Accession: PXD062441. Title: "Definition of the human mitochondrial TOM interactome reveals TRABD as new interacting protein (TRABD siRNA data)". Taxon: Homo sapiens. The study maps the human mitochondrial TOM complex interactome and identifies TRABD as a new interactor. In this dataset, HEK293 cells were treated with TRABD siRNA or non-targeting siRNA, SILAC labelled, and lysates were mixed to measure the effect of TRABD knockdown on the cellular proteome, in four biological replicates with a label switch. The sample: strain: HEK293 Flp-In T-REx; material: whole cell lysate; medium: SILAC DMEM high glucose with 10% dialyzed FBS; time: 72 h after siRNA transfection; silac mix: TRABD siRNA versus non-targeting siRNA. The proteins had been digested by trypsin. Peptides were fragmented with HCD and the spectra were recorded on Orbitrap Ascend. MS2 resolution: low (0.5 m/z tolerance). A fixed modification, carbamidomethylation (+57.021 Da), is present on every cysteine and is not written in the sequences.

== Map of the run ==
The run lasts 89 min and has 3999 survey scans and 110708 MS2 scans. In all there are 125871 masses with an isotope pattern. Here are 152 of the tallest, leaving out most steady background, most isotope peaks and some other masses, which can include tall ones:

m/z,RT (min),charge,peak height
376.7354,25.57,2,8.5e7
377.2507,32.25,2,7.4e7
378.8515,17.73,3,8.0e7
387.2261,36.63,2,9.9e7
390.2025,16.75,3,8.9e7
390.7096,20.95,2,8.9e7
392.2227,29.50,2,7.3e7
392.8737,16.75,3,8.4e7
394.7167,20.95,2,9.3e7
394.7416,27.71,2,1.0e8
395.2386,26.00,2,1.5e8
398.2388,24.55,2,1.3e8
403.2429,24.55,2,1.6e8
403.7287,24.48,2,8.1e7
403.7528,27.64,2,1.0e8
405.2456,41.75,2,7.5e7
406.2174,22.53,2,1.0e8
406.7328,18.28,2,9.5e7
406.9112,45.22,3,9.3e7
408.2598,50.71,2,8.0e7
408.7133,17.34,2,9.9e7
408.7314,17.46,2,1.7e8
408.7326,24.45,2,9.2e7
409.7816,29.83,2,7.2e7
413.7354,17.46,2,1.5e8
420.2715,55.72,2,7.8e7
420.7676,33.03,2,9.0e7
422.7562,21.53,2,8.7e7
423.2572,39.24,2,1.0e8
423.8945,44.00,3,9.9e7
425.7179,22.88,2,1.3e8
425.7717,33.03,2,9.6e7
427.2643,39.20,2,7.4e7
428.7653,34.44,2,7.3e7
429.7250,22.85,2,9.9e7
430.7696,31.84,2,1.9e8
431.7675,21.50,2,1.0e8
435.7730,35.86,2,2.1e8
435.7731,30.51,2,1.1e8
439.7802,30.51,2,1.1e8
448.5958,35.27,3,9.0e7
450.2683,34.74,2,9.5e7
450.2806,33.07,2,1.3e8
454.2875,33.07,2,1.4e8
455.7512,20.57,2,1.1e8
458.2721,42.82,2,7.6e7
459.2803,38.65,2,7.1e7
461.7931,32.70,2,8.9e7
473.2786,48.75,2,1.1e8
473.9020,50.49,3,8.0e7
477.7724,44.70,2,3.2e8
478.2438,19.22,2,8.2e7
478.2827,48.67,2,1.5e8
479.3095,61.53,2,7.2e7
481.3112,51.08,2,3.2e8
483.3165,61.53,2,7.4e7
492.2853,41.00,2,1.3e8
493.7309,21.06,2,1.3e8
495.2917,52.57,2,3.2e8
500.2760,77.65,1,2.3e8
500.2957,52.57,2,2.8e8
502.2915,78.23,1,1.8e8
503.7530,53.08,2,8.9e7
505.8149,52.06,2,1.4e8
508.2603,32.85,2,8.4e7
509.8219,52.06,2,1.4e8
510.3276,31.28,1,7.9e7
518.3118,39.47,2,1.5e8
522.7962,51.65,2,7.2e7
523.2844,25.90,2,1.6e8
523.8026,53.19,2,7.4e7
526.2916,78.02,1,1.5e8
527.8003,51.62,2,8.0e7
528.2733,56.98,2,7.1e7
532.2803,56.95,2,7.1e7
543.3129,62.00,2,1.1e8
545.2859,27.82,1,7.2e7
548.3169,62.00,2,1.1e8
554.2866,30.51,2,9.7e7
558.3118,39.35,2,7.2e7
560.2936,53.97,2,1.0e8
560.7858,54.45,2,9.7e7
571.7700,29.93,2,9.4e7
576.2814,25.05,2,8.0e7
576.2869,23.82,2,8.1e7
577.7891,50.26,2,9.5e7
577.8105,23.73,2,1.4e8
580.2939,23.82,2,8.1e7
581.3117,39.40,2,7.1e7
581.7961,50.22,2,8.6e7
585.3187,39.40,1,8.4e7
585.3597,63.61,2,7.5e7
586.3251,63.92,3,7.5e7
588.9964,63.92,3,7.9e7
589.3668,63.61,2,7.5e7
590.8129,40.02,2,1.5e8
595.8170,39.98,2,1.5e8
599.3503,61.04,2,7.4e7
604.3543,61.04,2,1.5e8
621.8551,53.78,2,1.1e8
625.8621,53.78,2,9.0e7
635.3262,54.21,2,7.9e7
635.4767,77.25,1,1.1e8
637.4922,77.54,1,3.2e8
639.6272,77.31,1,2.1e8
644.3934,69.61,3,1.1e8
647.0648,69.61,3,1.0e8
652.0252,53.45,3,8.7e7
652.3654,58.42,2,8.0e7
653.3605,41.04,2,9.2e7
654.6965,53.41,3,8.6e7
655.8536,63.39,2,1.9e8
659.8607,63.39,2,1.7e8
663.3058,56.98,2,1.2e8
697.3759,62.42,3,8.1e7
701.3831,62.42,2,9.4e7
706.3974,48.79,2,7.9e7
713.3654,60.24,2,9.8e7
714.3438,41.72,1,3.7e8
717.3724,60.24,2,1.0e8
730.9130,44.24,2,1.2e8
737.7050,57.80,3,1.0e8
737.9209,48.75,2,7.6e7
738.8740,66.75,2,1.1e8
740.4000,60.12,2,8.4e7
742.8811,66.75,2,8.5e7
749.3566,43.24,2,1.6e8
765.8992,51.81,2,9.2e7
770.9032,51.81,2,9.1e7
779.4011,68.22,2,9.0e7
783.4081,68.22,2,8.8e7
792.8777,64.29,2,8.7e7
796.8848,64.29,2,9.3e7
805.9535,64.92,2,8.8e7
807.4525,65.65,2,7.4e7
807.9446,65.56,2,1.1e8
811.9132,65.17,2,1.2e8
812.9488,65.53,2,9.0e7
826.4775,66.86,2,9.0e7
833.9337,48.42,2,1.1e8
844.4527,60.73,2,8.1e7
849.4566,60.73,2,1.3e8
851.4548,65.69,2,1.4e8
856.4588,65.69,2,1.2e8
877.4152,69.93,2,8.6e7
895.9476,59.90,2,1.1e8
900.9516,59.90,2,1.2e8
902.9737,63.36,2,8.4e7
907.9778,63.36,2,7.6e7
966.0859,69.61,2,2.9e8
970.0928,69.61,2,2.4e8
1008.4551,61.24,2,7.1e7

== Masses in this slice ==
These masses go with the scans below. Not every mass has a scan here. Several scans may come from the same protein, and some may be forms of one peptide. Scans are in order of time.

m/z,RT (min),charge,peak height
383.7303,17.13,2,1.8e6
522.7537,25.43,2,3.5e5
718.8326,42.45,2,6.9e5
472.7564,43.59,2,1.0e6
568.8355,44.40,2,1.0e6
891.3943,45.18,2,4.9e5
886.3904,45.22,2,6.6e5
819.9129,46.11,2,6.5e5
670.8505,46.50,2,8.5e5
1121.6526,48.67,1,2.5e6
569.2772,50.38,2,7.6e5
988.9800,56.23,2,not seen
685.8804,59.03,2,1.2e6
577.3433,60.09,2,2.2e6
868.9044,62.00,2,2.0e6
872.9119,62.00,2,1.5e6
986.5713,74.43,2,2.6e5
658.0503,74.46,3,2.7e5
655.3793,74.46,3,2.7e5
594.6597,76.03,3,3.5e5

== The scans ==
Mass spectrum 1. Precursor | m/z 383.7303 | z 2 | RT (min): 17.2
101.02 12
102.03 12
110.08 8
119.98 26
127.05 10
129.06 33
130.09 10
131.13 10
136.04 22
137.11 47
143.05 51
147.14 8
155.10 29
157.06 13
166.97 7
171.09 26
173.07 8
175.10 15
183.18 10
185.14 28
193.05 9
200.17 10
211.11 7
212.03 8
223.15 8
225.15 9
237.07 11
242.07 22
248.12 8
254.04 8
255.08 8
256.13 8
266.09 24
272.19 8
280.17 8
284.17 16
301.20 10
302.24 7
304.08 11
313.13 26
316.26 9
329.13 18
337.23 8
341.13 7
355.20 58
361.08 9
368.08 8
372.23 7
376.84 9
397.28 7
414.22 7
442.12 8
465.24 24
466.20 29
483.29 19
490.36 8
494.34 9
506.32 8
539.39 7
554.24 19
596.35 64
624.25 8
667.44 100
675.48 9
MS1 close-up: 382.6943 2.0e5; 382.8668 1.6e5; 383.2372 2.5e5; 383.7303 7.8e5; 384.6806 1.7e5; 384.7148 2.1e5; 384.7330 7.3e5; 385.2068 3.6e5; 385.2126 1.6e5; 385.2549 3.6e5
Match: VALQAEK(+8.01)
Posterior probability: 99%
Other possibilities: -
From: Pterin-4-alpha-carbinolamine dehydratase (PCBD1, P61457) (or a close relative)
Matched peaks:
y6 667.44
y5 596.35
y3 355.20
a2 143.05
y1-H2O 137.11
y4-NH3 or b5-NH3 466.20
y1 155.10
b2 171.09
b5-H2O or y4-H2O 465.24
b3-H2O or y2-H2O 266.09
y4 or b5 483.29
y2 or b3 284.17
a3 256.13
y3-H2O 337.23

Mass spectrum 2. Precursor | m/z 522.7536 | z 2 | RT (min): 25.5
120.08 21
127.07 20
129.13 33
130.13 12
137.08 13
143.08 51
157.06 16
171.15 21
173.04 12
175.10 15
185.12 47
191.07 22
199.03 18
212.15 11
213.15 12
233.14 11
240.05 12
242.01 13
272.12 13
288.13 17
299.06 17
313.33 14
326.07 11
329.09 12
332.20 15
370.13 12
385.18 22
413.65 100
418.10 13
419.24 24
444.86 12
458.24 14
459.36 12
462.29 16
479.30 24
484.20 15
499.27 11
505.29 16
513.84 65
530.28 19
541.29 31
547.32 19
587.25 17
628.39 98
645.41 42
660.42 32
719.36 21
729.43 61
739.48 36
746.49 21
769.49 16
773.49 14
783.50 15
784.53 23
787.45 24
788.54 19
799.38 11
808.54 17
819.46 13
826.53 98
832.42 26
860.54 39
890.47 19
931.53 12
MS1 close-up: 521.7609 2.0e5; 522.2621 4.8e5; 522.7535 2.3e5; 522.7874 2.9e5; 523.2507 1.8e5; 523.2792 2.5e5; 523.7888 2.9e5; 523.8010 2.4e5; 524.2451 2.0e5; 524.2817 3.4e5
Match: SMPTSGALDR(+10.01)
Posterior probability: 99%
Other possibilities: -
From: Phosphoglucomutase-1 (PGM1, P36871)
Matched peaks:
y8 826.53
y6 628.39
p-H2O^2 513.84
y7 729.43
y1 185.12
b9 860.54
y5 541.29
y9^2 479.30
a2 191.07
a3 288.13
y4 484.20

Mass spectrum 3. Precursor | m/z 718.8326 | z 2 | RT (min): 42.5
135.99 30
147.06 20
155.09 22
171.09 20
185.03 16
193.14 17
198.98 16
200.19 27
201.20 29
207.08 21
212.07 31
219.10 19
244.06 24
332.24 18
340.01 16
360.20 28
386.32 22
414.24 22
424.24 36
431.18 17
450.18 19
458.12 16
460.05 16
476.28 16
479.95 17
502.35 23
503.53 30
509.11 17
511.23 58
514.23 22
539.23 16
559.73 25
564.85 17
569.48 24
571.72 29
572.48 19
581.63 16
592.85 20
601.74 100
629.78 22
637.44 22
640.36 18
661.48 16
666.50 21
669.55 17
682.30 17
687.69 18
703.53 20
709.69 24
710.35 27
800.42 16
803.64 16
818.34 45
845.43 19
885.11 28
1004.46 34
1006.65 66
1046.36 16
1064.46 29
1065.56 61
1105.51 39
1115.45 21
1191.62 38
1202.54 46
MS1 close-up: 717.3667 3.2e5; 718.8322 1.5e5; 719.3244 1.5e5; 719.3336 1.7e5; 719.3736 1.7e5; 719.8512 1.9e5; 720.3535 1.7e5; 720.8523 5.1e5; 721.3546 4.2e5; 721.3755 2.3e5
Match: AYPTSVCFSPDGK(+8.01)
Posterior probability: 99%
Other possibilities: -
From: Peptidylprolyl isomerase domain and WD repeat-containing protein 1 (PPWD1, Q96BP3)
Matched peaks:
y11^2 601.74
y5 511.23
y11 1202.54
y7 818.34
y10 1105.51
y4 424.24
y9 1004.46
y2 212.07
immonium Y 135.99
p-H2O^2 709.69
y1 155.09
a2 207.08
b3 332.24

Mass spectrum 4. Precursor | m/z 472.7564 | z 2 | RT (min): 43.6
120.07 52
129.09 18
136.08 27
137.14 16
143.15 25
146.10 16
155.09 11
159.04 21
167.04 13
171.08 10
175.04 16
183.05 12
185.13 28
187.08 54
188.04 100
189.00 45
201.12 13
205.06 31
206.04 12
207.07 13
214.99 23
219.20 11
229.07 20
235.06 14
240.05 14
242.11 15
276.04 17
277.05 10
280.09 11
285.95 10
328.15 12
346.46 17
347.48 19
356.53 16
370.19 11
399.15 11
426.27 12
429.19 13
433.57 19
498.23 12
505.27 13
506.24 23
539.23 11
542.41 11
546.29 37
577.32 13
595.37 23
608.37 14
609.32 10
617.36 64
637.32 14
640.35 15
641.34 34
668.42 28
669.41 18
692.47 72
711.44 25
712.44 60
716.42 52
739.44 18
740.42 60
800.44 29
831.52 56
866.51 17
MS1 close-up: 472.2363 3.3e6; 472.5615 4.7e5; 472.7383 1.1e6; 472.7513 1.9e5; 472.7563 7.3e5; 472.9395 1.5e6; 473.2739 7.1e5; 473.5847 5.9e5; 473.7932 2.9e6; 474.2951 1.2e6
Match: IDVAFVDR(+10.01)
Posterior probability: 99%
Other possibilities: -
From: Pachytene checkpoint protein 2 homolog (TRIP13, Q15645)
Matched peaks:
y5 617.36
y7 831.52
y6 716.42
immonium F 120.07
y4 546.29
y1 185.13
b2 229.07
a2 201.12
b3 328.15
y3 or b4 399.15

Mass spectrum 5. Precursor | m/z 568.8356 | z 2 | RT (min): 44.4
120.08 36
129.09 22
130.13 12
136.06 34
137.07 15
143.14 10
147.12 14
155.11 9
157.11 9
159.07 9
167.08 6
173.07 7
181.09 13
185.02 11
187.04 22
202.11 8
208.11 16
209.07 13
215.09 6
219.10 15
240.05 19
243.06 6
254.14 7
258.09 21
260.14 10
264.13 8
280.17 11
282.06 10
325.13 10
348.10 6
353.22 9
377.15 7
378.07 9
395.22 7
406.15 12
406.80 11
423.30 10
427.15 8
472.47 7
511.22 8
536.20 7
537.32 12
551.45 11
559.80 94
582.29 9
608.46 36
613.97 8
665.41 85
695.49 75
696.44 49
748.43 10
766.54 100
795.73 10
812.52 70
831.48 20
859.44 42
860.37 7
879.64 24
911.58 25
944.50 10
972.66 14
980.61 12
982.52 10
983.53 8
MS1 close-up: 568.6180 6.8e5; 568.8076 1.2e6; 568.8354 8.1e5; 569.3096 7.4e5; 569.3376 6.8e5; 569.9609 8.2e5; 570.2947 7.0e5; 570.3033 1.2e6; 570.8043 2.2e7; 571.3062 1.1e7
Match: GVTIASGGVLPR(+10.01)
Posterior probability: 99%
Other possibilities: -
From: Core histone macro-H2A.2 (MACROH2A2, Q9P0M6)
Matched peaks:
y8 766.54
p-H2O^2 559.80
y7 695.49
y6 608.46
y9 879.64
a2 129.09
b3 258.09
y10 980.61
y5 551.45
b4-H2O 353.22
b2 157.11
y3 395.22
y1-H2O 167.08

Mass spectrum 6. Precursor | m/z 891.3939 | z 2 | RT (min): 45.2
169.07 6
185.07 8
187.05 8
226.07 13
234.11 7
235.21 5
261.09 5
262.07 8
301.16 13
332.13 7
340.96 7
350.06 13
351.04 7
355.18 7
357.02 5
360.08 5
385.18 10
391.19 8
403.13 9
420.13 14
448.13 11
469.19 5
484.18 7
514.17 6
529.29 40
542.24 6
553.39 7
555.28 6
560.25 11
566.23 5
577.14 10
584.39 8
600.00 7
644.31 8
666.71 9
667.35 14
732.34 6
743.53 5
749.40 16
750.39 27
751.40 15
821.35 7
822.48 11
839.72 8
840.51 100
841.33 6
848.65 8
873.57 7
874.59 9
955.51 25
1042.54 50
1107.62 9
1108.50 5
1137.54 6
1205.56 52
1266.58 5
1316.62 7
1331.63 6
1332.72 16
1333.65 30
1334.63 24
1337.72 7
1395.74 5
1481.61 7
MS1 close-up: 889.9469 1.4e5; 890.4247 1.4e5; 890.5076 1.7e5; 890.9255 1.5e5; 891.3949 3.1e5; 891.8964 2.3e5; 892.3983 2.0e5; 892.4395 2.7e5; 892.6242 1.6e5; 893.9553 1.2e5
Match: ADNFEYSDPVDGSISR(+10.01)
Posterior probability: 99%
Other possibilities: -
From: Phosphoglucomutase-1 (PGM1, P36871)
Matched peaks:
y8 840.51
y11 1205.56
y10 1042.54
y5 529.29
y9 955.51
y12 1334.63
a4 420.13
b3 301.16
y8-H2O 822.48
b5-NH3 560.25
b4 448.13
y3 385.18
b5 577.14
y6 644.31
y1 185.07
b2 187.05
y12-H2O 1316.62
y13 1481.61
y8 13C 841.33
b2-H2O 169.07
y13-H2O^2 732.34
y7 743.53

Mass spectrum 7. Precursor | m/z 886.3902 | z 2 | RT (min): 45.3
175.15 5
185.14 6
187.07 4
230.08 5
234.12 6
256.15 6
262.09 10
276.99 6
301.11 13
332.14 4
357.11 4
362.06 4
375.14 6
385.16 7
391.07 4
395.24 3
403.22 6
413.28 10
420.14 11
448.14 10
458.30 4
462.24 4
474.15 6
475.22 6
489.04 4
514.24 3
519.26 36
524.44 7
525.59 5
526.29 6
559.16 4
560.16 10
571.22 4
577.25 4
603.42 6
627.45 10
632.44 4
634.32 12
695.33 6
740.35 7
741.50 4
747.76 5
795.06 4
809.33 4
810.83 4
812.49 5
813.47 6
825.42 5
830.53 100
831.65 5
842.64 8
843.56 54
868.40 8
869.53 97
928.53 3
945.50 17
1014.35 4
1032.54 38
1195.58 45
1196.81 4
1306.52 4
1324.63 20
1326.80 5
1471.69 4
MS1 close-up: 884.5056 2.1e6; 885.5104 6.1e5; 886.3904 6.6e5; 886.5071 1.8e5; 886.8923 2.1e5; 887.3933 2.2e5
Relative to scan 6, the neutral mass is about 10.01 Da lighter. Recurring here: scan 6's b2, b3, b4 and b5. Shifted by that mass: that scan's y1 to 175.15, y3 to 375.14, y5 to 519.26, y6 to 634.32, y8 to 830.53.
Match: ADNFEYSDPVDGSISR
Posterior probability: 99%
Other possibilities: -
From: Phosphoglucomutase-1 (PGM1, P36871)
Matched peaks:
y8 830.53
y11 1195.58
y10 1032.54
y5 519.26
y12 1324.63
y9 945.50
b3 301.11
y6 634.32
a4 420.14
b5-NH3 560.16
y2 262.09
b4 448.14
b6 740.35
y3 375.14
y8-NH3 813.47
y1 175.15
y8-H2O 812.49
y8 13C 831.65
b5-H2O 559.16
y13 1471.69
b6 13C 741.50
y12-H2O 1306.52
b5 577.25
b2 187.07
y4 462.24
b7-H2O 809.33
y9-NH3 928.53

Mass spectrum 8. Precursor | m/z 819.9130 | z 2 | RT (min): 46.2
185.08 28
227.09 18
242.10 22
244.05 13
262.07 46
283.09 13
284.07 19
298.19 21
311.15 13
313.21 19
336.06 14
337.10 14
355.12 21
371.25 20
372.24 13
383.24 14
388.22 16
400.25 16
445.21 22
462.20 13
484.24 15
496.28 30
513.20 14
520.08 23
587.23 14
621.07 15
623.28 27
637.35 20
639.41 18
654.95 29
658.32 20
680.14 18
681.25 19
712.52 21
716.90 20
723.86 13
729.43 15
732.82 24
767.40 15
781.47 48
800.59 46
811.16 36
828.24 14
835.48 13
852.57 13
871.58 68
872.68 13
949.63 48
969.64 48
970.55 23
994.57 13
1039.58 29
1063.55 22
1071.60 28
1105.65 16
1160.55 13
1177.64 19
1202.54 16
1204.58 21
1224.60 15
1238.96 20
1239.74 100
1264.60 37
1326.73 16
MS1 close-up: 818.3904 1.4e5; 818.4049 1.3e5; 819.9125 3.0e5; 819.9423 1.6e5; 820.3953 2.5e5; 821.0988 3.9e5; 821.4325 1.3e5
Match: FNISNGGPAPEAITDK(+8.01)
Posterior probability: 99%
Other possibilities: -
From: Phosphoglucomutase-1 (PGM1, P36871)
Matched peaks:
y7 781.47
y9 949.63
b2 262.07
y13 1264.60
p-H2O^2 811.16
y11 1063.55
b4-NH3 445.21
y3 371.25
y12 1177.64
y4 484.24
b2-H2O 244.05
y8 852.57
y8-NH3 835.48
y12-NH3 1160.55
b4 462.20

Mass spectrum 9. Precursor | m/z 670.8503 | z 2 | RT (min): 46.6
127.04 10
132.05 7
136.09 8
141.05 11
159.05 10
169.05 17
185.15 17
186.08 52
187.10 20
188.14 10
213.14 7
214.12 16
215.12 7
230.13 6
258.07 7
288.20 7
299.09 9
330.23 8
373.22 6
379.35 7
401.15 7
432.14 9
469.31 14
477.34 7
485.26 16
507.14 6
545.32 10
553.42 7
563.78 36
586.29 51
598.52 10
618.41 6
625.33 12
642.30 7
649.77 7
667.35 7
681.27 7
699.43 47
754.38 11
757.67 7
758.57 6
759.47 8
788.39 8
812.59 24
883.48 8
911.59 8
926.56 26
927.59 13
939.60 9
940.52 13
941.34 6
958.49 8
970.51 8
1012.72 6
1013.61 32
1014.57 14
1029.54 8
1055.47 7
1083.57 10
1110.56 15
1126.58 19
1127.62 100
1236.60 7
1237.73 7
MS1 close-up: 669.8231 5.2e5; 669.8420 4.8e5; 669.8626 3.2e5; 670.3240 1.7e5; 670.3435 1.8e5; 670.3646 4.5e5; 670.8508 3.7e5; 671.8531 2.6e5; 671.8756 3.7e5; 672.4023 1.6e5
Match: NVNSNLITWNR(+10.01)
Posterior probability: 99%
Other possibilities: -
From: Pachytene checkpoint protein 2 homolog (TRIP13, Q15645)
Matched peaks:
y9 1127.62
a2 186.08
y4 586.29
y5 699.43
y8 1013.61
y7 926.56
y6 812.59
y1 185.15
b2 214.12
y3 485.26
y9-NH3 1110.56
y8 13C 1014.57
y7 13C 927.59
b6-NH3 625.33
immonium W 159.05
y2 299.09
b6 642.30

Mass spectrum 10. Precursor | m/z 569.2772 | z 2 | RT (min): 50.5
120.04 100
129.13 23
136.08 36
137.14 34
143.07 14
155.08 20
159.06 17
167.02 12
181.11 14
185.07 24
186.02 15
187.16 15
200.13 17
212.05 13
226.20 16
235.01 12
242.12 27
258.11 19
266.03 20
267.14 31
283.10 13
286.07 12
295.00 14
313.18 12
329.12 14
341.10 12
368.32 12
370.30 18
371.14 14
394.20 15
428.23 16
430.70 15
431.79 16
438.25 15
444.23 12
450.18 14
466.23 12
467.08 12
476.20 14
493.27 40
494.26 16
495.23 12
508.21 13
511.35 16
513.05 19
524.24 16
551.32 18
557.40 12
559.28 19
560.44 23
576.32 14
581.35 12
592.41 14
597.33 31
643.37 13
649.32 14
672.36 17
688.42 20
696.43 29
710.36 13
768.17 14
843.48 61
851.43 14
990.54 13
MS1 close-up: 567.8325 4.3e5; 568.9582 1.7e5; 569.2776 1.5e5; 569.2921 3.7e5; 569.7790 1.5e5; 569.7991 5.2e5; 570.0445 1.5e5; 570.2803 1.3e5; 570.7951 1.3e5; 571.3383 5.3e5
Match: FFGNLMDASK(+8.01)
Posterior probability: 99%
Other possibilities: -
From: Phosphoglucomutase-1 (PGM1, P36871)
Matched peaks:
y8 843.48
a2 267.14
y2 242.12
p-H2O^2 560.44
y1 155.08
y5 559.28
a5 551.32
y6 672.36
y4 428.23
a4 438.25
b2 295.00
y9 990.54
b6 710.36
y3 313.18
b4 466.23

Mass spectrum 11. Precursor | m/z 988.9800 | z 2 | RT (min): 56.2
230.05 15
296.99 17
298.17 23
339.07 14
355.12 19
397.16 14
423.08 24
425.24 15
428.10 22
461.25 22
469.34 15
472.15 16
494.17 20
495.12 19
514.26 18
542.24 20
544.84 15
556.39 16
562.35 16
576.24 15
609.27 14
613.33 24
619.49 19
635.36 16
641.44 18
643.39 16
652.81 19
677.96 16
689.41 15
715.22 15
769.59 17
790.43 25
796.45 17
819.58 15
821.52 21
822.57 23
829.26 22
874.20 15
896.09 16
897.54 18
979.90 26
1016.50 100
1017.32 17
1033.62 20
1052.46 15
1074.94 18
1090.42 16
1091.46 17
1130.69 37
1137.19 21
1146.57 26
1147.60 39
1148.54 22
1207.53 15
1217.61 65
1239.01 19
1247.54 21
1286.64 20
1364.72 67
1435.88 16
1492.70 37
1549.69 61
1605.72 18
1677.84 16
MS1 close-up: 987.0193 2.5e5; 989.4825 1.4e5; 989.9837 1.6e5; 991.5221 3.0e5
Match: AVEQGGAFSNPETLDLYR(+10.01)
Posterior probability: 99%
Other possibilities: -
From: Acetoacetyl-CoA synthetase (AACS, Q86V21)
Matched peaks:
y8 1016.50
y11 1364.72
y10 1217.61
y14 1549.69
y9 1130.69
y13 1492.70
p-H2O^2 979.90
y6 790.43
b7 613.33
b4 428.10
y3 461.25
b6 542.24
a6 514.26
y8 13C 1017.32
y15 1677.84
y5 689.41
y4 576.24
y10^2 609.27

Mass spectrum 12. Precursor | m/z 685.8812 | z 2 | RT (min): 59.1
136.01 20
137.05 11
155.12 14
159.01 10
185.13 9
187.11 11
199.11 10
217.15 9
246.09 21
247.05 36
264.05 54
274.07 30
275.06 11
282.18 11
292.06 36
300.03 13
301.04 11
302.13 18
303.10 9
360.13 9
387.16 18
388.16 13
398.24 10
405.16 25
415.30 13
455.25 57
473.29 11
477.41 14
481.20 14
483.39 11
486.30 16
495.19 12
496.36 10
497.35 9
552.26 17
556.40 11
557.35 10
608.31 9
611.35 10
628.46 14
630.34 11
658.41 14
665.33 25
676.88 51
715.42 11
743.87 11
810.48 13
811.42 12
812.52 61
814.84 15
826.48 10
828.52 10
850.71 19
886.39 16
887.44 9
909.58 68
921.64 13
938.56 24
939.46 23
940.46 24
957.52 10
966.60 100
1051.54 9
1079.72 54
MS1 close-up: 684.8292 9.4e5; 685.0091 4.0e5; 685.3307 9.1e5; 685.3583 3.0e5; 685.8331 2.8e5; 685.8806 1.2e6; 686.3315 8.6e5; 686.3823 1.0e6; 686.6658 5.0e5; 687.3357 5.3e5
Match: QYIGPPSAAAIFK(+8.01)
Posterior probability: 99%
Other possibilities: -
From: Pachytene checkpoint protein 2 homolog (TRIP13, Q15645)
Matched peaks:
y10 966.60
y9 909.58
y8 812.52
y9^2 455.25
a2 264.05
y11 1079.72
p-H2O^2 676.88
b2 292.06
b2-H2O 274.07
b3 405.16
b10-H2O 938.56
immonium Y 136.01
b3-H2O 387.16
y2 302.13
y4 486.30
y1 155.12
y6 628.46
y3 415.30
y7 715.42
b11-H2O 1051.54

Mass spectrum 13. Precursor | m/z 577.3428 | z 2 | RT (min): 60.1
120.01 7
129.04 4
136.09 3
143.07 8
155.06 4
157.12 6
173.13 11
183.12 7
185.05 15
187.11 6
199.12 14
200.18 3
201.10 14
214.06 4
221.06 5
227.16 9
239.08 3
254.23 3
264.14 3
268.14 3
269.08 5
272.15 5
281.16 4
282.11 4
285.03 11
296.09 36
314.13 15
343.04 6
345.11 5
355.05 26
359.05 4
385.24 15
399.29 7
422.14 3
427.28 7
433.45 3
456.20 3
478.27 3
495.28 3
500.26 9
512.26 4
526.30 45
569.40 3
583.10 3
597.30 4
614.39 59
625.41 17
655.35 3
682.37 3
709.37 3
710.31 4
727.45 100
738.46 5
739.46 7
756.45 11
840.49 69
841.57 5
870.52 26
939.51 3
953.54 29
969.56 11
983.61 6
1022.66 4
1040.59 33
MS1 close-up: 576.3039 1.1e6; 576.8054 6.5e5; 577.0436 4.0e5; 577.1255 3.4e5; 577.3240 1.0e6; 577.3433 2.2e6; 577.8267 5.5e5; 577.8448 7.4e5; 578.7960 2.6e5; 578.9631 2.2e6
Match: LSLLLNDISR(+10.01)
Posterior probability: 99%
Other possibilities: -
From: Pachytene checkpoint protein 2 homolog (TRIP13, Q15645)
Matched peaks:
y6 727.45
y7 840.49
y5 614.39
b3-H2O 296.09
y9 1040.59
y8 953.54
b3 314.13
y3 385.24
y1 185.05
b2 201.10
b9 969.56
a2 173.13
y4 500.26
a4 399.29
b4 427.28
b2-H2O 183.12
y7 13C 841.57
y2 272.15
y9-H2O 1022.66
y6-NH3 710.31
y5-NH3 597.30
y6-H2O 709.37
y2-H2O 254.23

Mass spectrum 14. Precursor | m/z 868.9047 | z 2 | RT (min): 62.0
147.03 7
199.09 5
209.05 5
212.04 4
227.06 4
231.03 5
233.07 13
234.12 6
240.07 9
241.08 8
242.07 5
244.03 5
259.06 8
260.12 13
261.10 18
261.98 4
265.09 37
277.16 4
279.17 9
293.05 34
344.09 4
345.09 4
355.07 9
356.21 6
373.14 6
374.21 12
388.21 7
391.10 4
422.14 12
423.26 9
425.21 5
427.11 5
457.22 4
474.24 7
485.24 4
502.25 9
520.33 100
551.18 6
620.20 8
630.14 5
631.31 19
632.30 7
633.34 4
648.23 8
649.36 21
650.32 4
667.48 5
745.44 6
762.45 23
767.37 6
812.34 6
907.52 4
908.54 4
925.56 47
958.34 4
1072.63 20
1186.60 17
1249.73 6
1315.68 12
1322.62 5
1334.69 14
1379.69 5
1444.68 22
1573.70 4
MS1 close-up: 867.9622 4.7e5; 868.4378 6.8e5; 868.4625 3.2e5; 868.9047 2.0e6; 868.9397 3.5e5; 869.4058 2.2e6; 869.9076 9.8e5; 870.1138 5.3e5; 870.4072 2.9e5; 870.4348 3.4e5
Match: YEEENFYLEPYLK
Posterior probability: 99%
Other possibilities: -
From: Cytochrome b-c1 complex subunit 7 (UQCRB, P14927)
Matched peaks:
y4 520.33
y7 925.56
a2 265.09
b2 293.05
y6 762.45
y11 1444.68
y5 649.36
y8 1072.63
y5-H2O 631.31
y9 1186.60
y2 260.12
y10 1315.68
b3 422.14
y4-H2O 502.25
y3 423.26
b5-NH3 648.23
y1 147.03
b6 812.34
y6-NH3 745.44
b4 551.18
b7-NH3 958.34
y7-NH3 908.54
y5 13C 650.32
y7-H2O 907.52

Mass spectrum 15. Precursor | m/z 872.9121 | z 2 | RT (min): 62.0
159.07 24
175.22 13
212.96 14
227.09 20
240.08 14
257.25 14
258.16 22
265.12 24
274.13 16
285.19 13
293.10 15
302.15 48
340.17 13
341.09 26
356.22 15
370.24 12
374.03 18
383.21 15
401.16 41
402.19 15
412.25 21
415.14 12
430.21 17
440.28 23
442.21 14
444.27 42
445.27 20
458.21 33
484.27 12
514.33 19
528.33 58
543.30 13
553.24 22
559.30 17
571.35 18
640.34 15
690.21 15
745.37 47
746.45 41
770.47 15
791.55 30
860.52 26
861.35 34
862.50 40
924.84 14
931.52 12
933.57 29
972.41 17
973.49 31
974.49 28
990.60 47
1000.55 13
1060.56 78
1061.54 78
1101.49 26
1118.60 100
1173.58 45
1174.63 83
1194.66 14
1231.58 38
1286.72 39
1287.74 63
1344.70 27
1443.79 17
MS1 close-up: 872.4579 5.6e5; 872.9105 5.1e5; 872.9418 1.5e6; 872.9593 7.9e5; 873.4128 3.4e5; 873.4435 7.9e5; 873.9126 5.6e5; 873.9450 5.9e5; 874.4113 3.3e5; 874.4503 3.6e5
Relative to scan 14, the neutral mass is about 8.01 Da heavier. Recurring here: that scan's b2. Shifted by that mass: scan 14's y4 to 528.33, y6 to 770.47, y7 to 933.57, y9 to 1194.66.
Match: YEEENFYLEPYLK(+8.01)
Posterior probability: 75%
Other possibilities: other (25%)
From: Cytochrome b-c1 complex subunit 7 (UQCRB, P14927), if the peptide is right
Matched peaks:
y4 528.33
y12^2 791.55
y7 933.57
a2 265.12
b2 293.10
y5-NH3 640.34
y6 770.47
y9 1194.66

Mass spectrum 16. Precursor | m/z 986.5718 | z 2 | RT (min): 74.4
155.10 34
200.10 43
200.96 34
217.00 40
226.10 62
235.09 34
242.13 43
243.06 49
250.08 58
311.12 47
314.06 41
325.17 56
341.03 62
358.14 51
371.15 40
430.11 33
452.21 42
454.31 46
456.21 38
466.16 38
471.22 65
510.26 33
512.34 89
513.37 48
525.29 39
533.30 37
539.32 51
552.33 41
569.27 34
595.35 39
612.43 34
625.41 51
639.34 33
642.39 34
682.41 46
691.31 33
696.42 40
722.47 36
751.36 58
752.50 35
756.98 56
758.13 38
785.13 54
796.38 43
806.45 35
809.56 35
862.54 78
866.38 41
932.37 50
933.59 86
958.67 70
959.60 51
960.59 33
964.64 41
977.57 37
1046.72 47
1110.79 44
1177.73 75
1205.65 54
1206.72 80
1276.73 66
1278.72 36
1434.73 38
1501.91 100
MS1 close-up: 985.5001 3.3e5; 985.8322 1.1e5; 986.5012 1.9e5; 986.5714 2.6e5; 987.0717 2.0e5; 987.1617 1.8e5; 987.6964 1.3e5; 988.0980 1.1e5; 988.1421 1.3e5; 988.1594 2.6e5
Match: INQDPQVMLAPLISIALK(+8.01)
Posterior probability: 98%
Other possibilities: -
From: Phosphoglucomutase-1 (PGM1, P36871)
Matched peaks:
y14 1501.91
y9 933.59
y8 862.54
y11 1177.73
y12 1276.73
b4 471.22
y5 539.32
y10 1046.72
a2 200.10
y4 452.21
b6 696.42
p-H2O^2 977.57
y1 155.10

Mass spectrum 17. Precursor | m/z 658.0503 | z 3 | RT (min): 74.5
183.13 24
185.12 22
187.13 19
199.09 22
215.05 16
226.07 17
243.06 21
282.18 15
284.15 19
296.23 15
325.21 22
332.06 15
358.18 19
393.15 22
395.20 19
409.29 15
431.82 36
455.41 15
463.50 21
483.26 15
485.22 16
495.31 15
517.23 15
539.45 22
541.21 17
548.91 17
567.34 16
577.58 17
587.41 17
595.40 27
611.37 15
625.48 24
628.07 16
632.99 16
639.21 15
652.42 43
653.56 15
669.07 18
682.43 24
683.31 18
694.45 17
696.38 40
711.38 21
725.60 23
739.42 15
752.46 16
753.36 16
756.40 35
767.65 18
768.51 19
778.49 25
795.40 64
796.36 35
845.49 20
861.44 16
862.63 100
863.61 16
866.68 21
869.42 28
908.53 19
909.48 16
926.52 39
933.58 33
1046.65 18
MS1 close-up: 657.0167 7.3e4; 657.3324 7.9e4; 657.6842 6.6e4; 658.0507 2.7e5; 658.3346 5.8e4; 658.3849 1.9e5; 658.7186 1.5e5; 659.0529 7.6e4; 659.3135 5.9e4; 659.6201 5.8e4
The same neutral mass as scan 16, at another charge and at about the same time. The peaks in common include that scan's b6, y5, y8, y9 and y10.
Match: INQDPQVMLAPLISIALK(+8.01)
Posterior probability: 90%
Other possibilities: -
From: Phosphoglucomutase-1 (PGM1, P36871)
Matched peaks:
y8 862.63
b7 795.40
b6 696.38
b8 926.52
y8^2 431.82
b7 13C 796.36
y9 933.58
y5 539.45
y10 1046.65
y8 13C 863.61
y12^2 639.21

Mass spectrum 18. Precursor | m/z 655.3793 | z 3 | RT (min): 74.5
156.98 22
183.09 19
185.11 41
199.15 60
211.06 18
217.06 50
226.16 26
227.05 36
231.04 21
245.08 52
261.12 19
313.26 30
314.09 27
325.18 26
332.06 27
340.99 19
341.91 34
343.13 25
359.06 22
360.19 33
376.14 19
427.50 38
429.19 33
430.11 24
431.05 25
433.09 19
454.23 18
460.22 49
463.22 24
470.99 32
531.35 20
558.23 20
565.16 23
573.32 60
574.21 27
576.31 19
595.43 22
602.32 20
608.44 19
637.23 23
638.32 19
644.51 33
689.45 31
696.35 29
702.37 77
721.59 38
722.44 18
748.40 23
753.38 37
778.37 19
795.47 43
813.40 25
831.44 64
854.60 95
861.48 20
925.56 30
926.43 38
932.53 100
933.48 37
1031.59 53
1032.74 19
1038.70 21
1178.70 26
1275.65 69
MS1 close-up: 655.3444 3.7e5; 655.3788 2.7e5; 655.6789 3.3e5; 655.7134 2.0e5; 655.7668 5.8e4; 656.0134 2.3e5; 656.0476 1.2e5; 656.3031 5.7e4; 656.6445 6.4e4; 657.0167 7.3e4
Relative to scan 16, this peptide measures about 8.01 Da lighter. Recurring here: that scan's b6. Moved by the same mass: that scan's y5 to 531.35, y8 to 854.60, y9 to 925.56, y10 to 1038.70.
Match: INQDPQVMLAPLISIALK
Posterior probability: 90%
Other possibilities: -
From: Phosphoglucomutase-1 (PGM1, P36871)
Matched peaks:
y8 854.60
b7 795.47
b8 926.43
y6 644.51
y9 925.56
y3-H2O 313.26
b6 696.35
y9^2 463.22
b11-H2O^2 595.43
y10 1038.70
y5 531.35
b7-NH3 778.37
b4-NH3 454.23
b2-NH3 211.06

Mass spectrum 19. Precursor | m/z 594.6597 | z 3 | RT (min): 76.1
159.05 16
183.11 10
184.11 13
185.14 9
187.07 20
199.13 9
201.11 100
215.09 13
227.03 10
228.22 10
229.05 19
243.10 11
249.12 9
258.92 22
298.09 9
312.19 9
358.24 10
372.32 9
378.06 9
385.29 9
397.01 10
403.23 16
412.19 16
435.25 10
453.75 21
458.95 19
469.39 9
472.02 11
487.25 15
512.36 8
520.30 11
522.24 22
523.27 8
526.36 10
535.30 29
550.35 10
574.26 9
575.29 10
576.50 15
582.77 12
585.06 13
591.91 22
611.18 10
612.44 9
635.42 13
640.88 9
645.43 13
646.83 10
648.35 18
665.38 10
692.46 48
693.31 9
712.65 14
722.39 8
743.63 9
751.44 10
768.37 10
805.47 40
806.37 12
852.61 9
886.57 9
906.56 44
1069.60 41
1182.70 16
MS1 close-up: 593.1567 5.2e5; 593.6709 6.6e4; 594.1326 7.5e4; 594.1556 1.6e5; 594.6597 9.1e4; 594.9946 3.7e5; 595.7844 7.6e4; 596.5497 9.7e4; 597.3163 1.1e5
Match: DLEEILYTLGLHLSR(+10.01)
Posterior probability: 99%
Other possibilities: -
From: Cell division cycle and apoptosis regulator protein 1 (CCAR1, Q8IX12)
Matched peaks:
a2 201.11
y6 692.46
y8 906.56
y9 1069.60
y7 805.47
y9^2 535.30
y4 522.24
y10^2 591.91
y8^2 453.75
b2 229.05
y11^2 648.35
y7^2 403.23
y10 1182.70
b4 487.25
y5 635.42
y7 13C 806.37
b3 358.24
b10^2 574.26
y1 185.14
y6 13C 693.31
y3 385.29
y4 13C 523.27

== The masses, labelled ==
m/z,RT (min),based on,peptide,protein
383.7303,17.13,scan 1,VALQAEK(+8.01),PCBD1 (or a close relative)
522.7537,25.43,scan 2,SMPTSGALDR(+10.01),PGM1
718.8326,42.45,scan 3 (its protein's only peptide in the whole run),AYPTSVCFSPDGK(+8.01),PPWD1 (rests on one peptide)
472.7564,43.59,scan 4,IDVAFVDR(+10.01),TRIP13
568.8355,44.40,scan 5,GVTIASGGVLPR(+10.01),MACROH2A2
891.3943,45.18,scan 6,ADNFEYSDPVDGSISR(+10.01),PGM1
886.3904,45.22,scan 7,ADNFEYSDPVDGSISR,PGM1
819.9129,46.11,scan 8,FNISNGGPAPEAITDK(+8.01),PGM1
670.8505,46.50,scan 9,NVNSNLITWNR(+10.01),TRIP13
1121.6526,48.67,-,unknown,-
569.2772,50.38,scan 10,FFGNLMDASK(+8.01),PGM1
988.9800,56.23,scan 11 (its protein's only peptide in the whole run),AVEQGGAFSNPETLDLYR(+10.01),AACS (rests on one peptide)
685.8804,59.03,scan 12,QYIGPPSAAAIFK(+8.01),TRIP13
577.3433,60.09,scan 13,LSLLLNDISR(+10.01),TRIP13
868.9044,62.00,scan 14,YEEENFYLEPYLK,UQCRB
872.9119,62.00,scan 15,YEEENFYLEPYLK(+8.01) (uncertain),"UQCRB, if the peptide is right"
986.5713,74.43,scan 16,INQDPQVMLAPLISIALK(+8.01),PGM1
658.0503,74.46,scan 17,INQDPQVMLAPLISIALK(+8.01),PGM1
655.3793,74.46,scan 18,INQDPQVMLAPLISIALK,PGM1
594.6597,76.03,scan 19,DLEEILYTLGLHLSR(+10.01),CCAR1

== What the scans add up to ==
- Scans 2, 6, 7, 8, 10, 16, 17 and 18: 5 peptides of Phosphoglucomutase-1 (PGM1, P36871). These scans cover residues 131-146, 334-343, 361-370, 471-486 and 528-545 of its 562 residues.
- Scans 4, 9, 12 and 13: 4 peptides of Pachytene checkpoint protein 2 homolog (TRIP13, Q15645). These scans cover residues 163-173, 305-312, 317-329 and 369-378 of its 432 residues.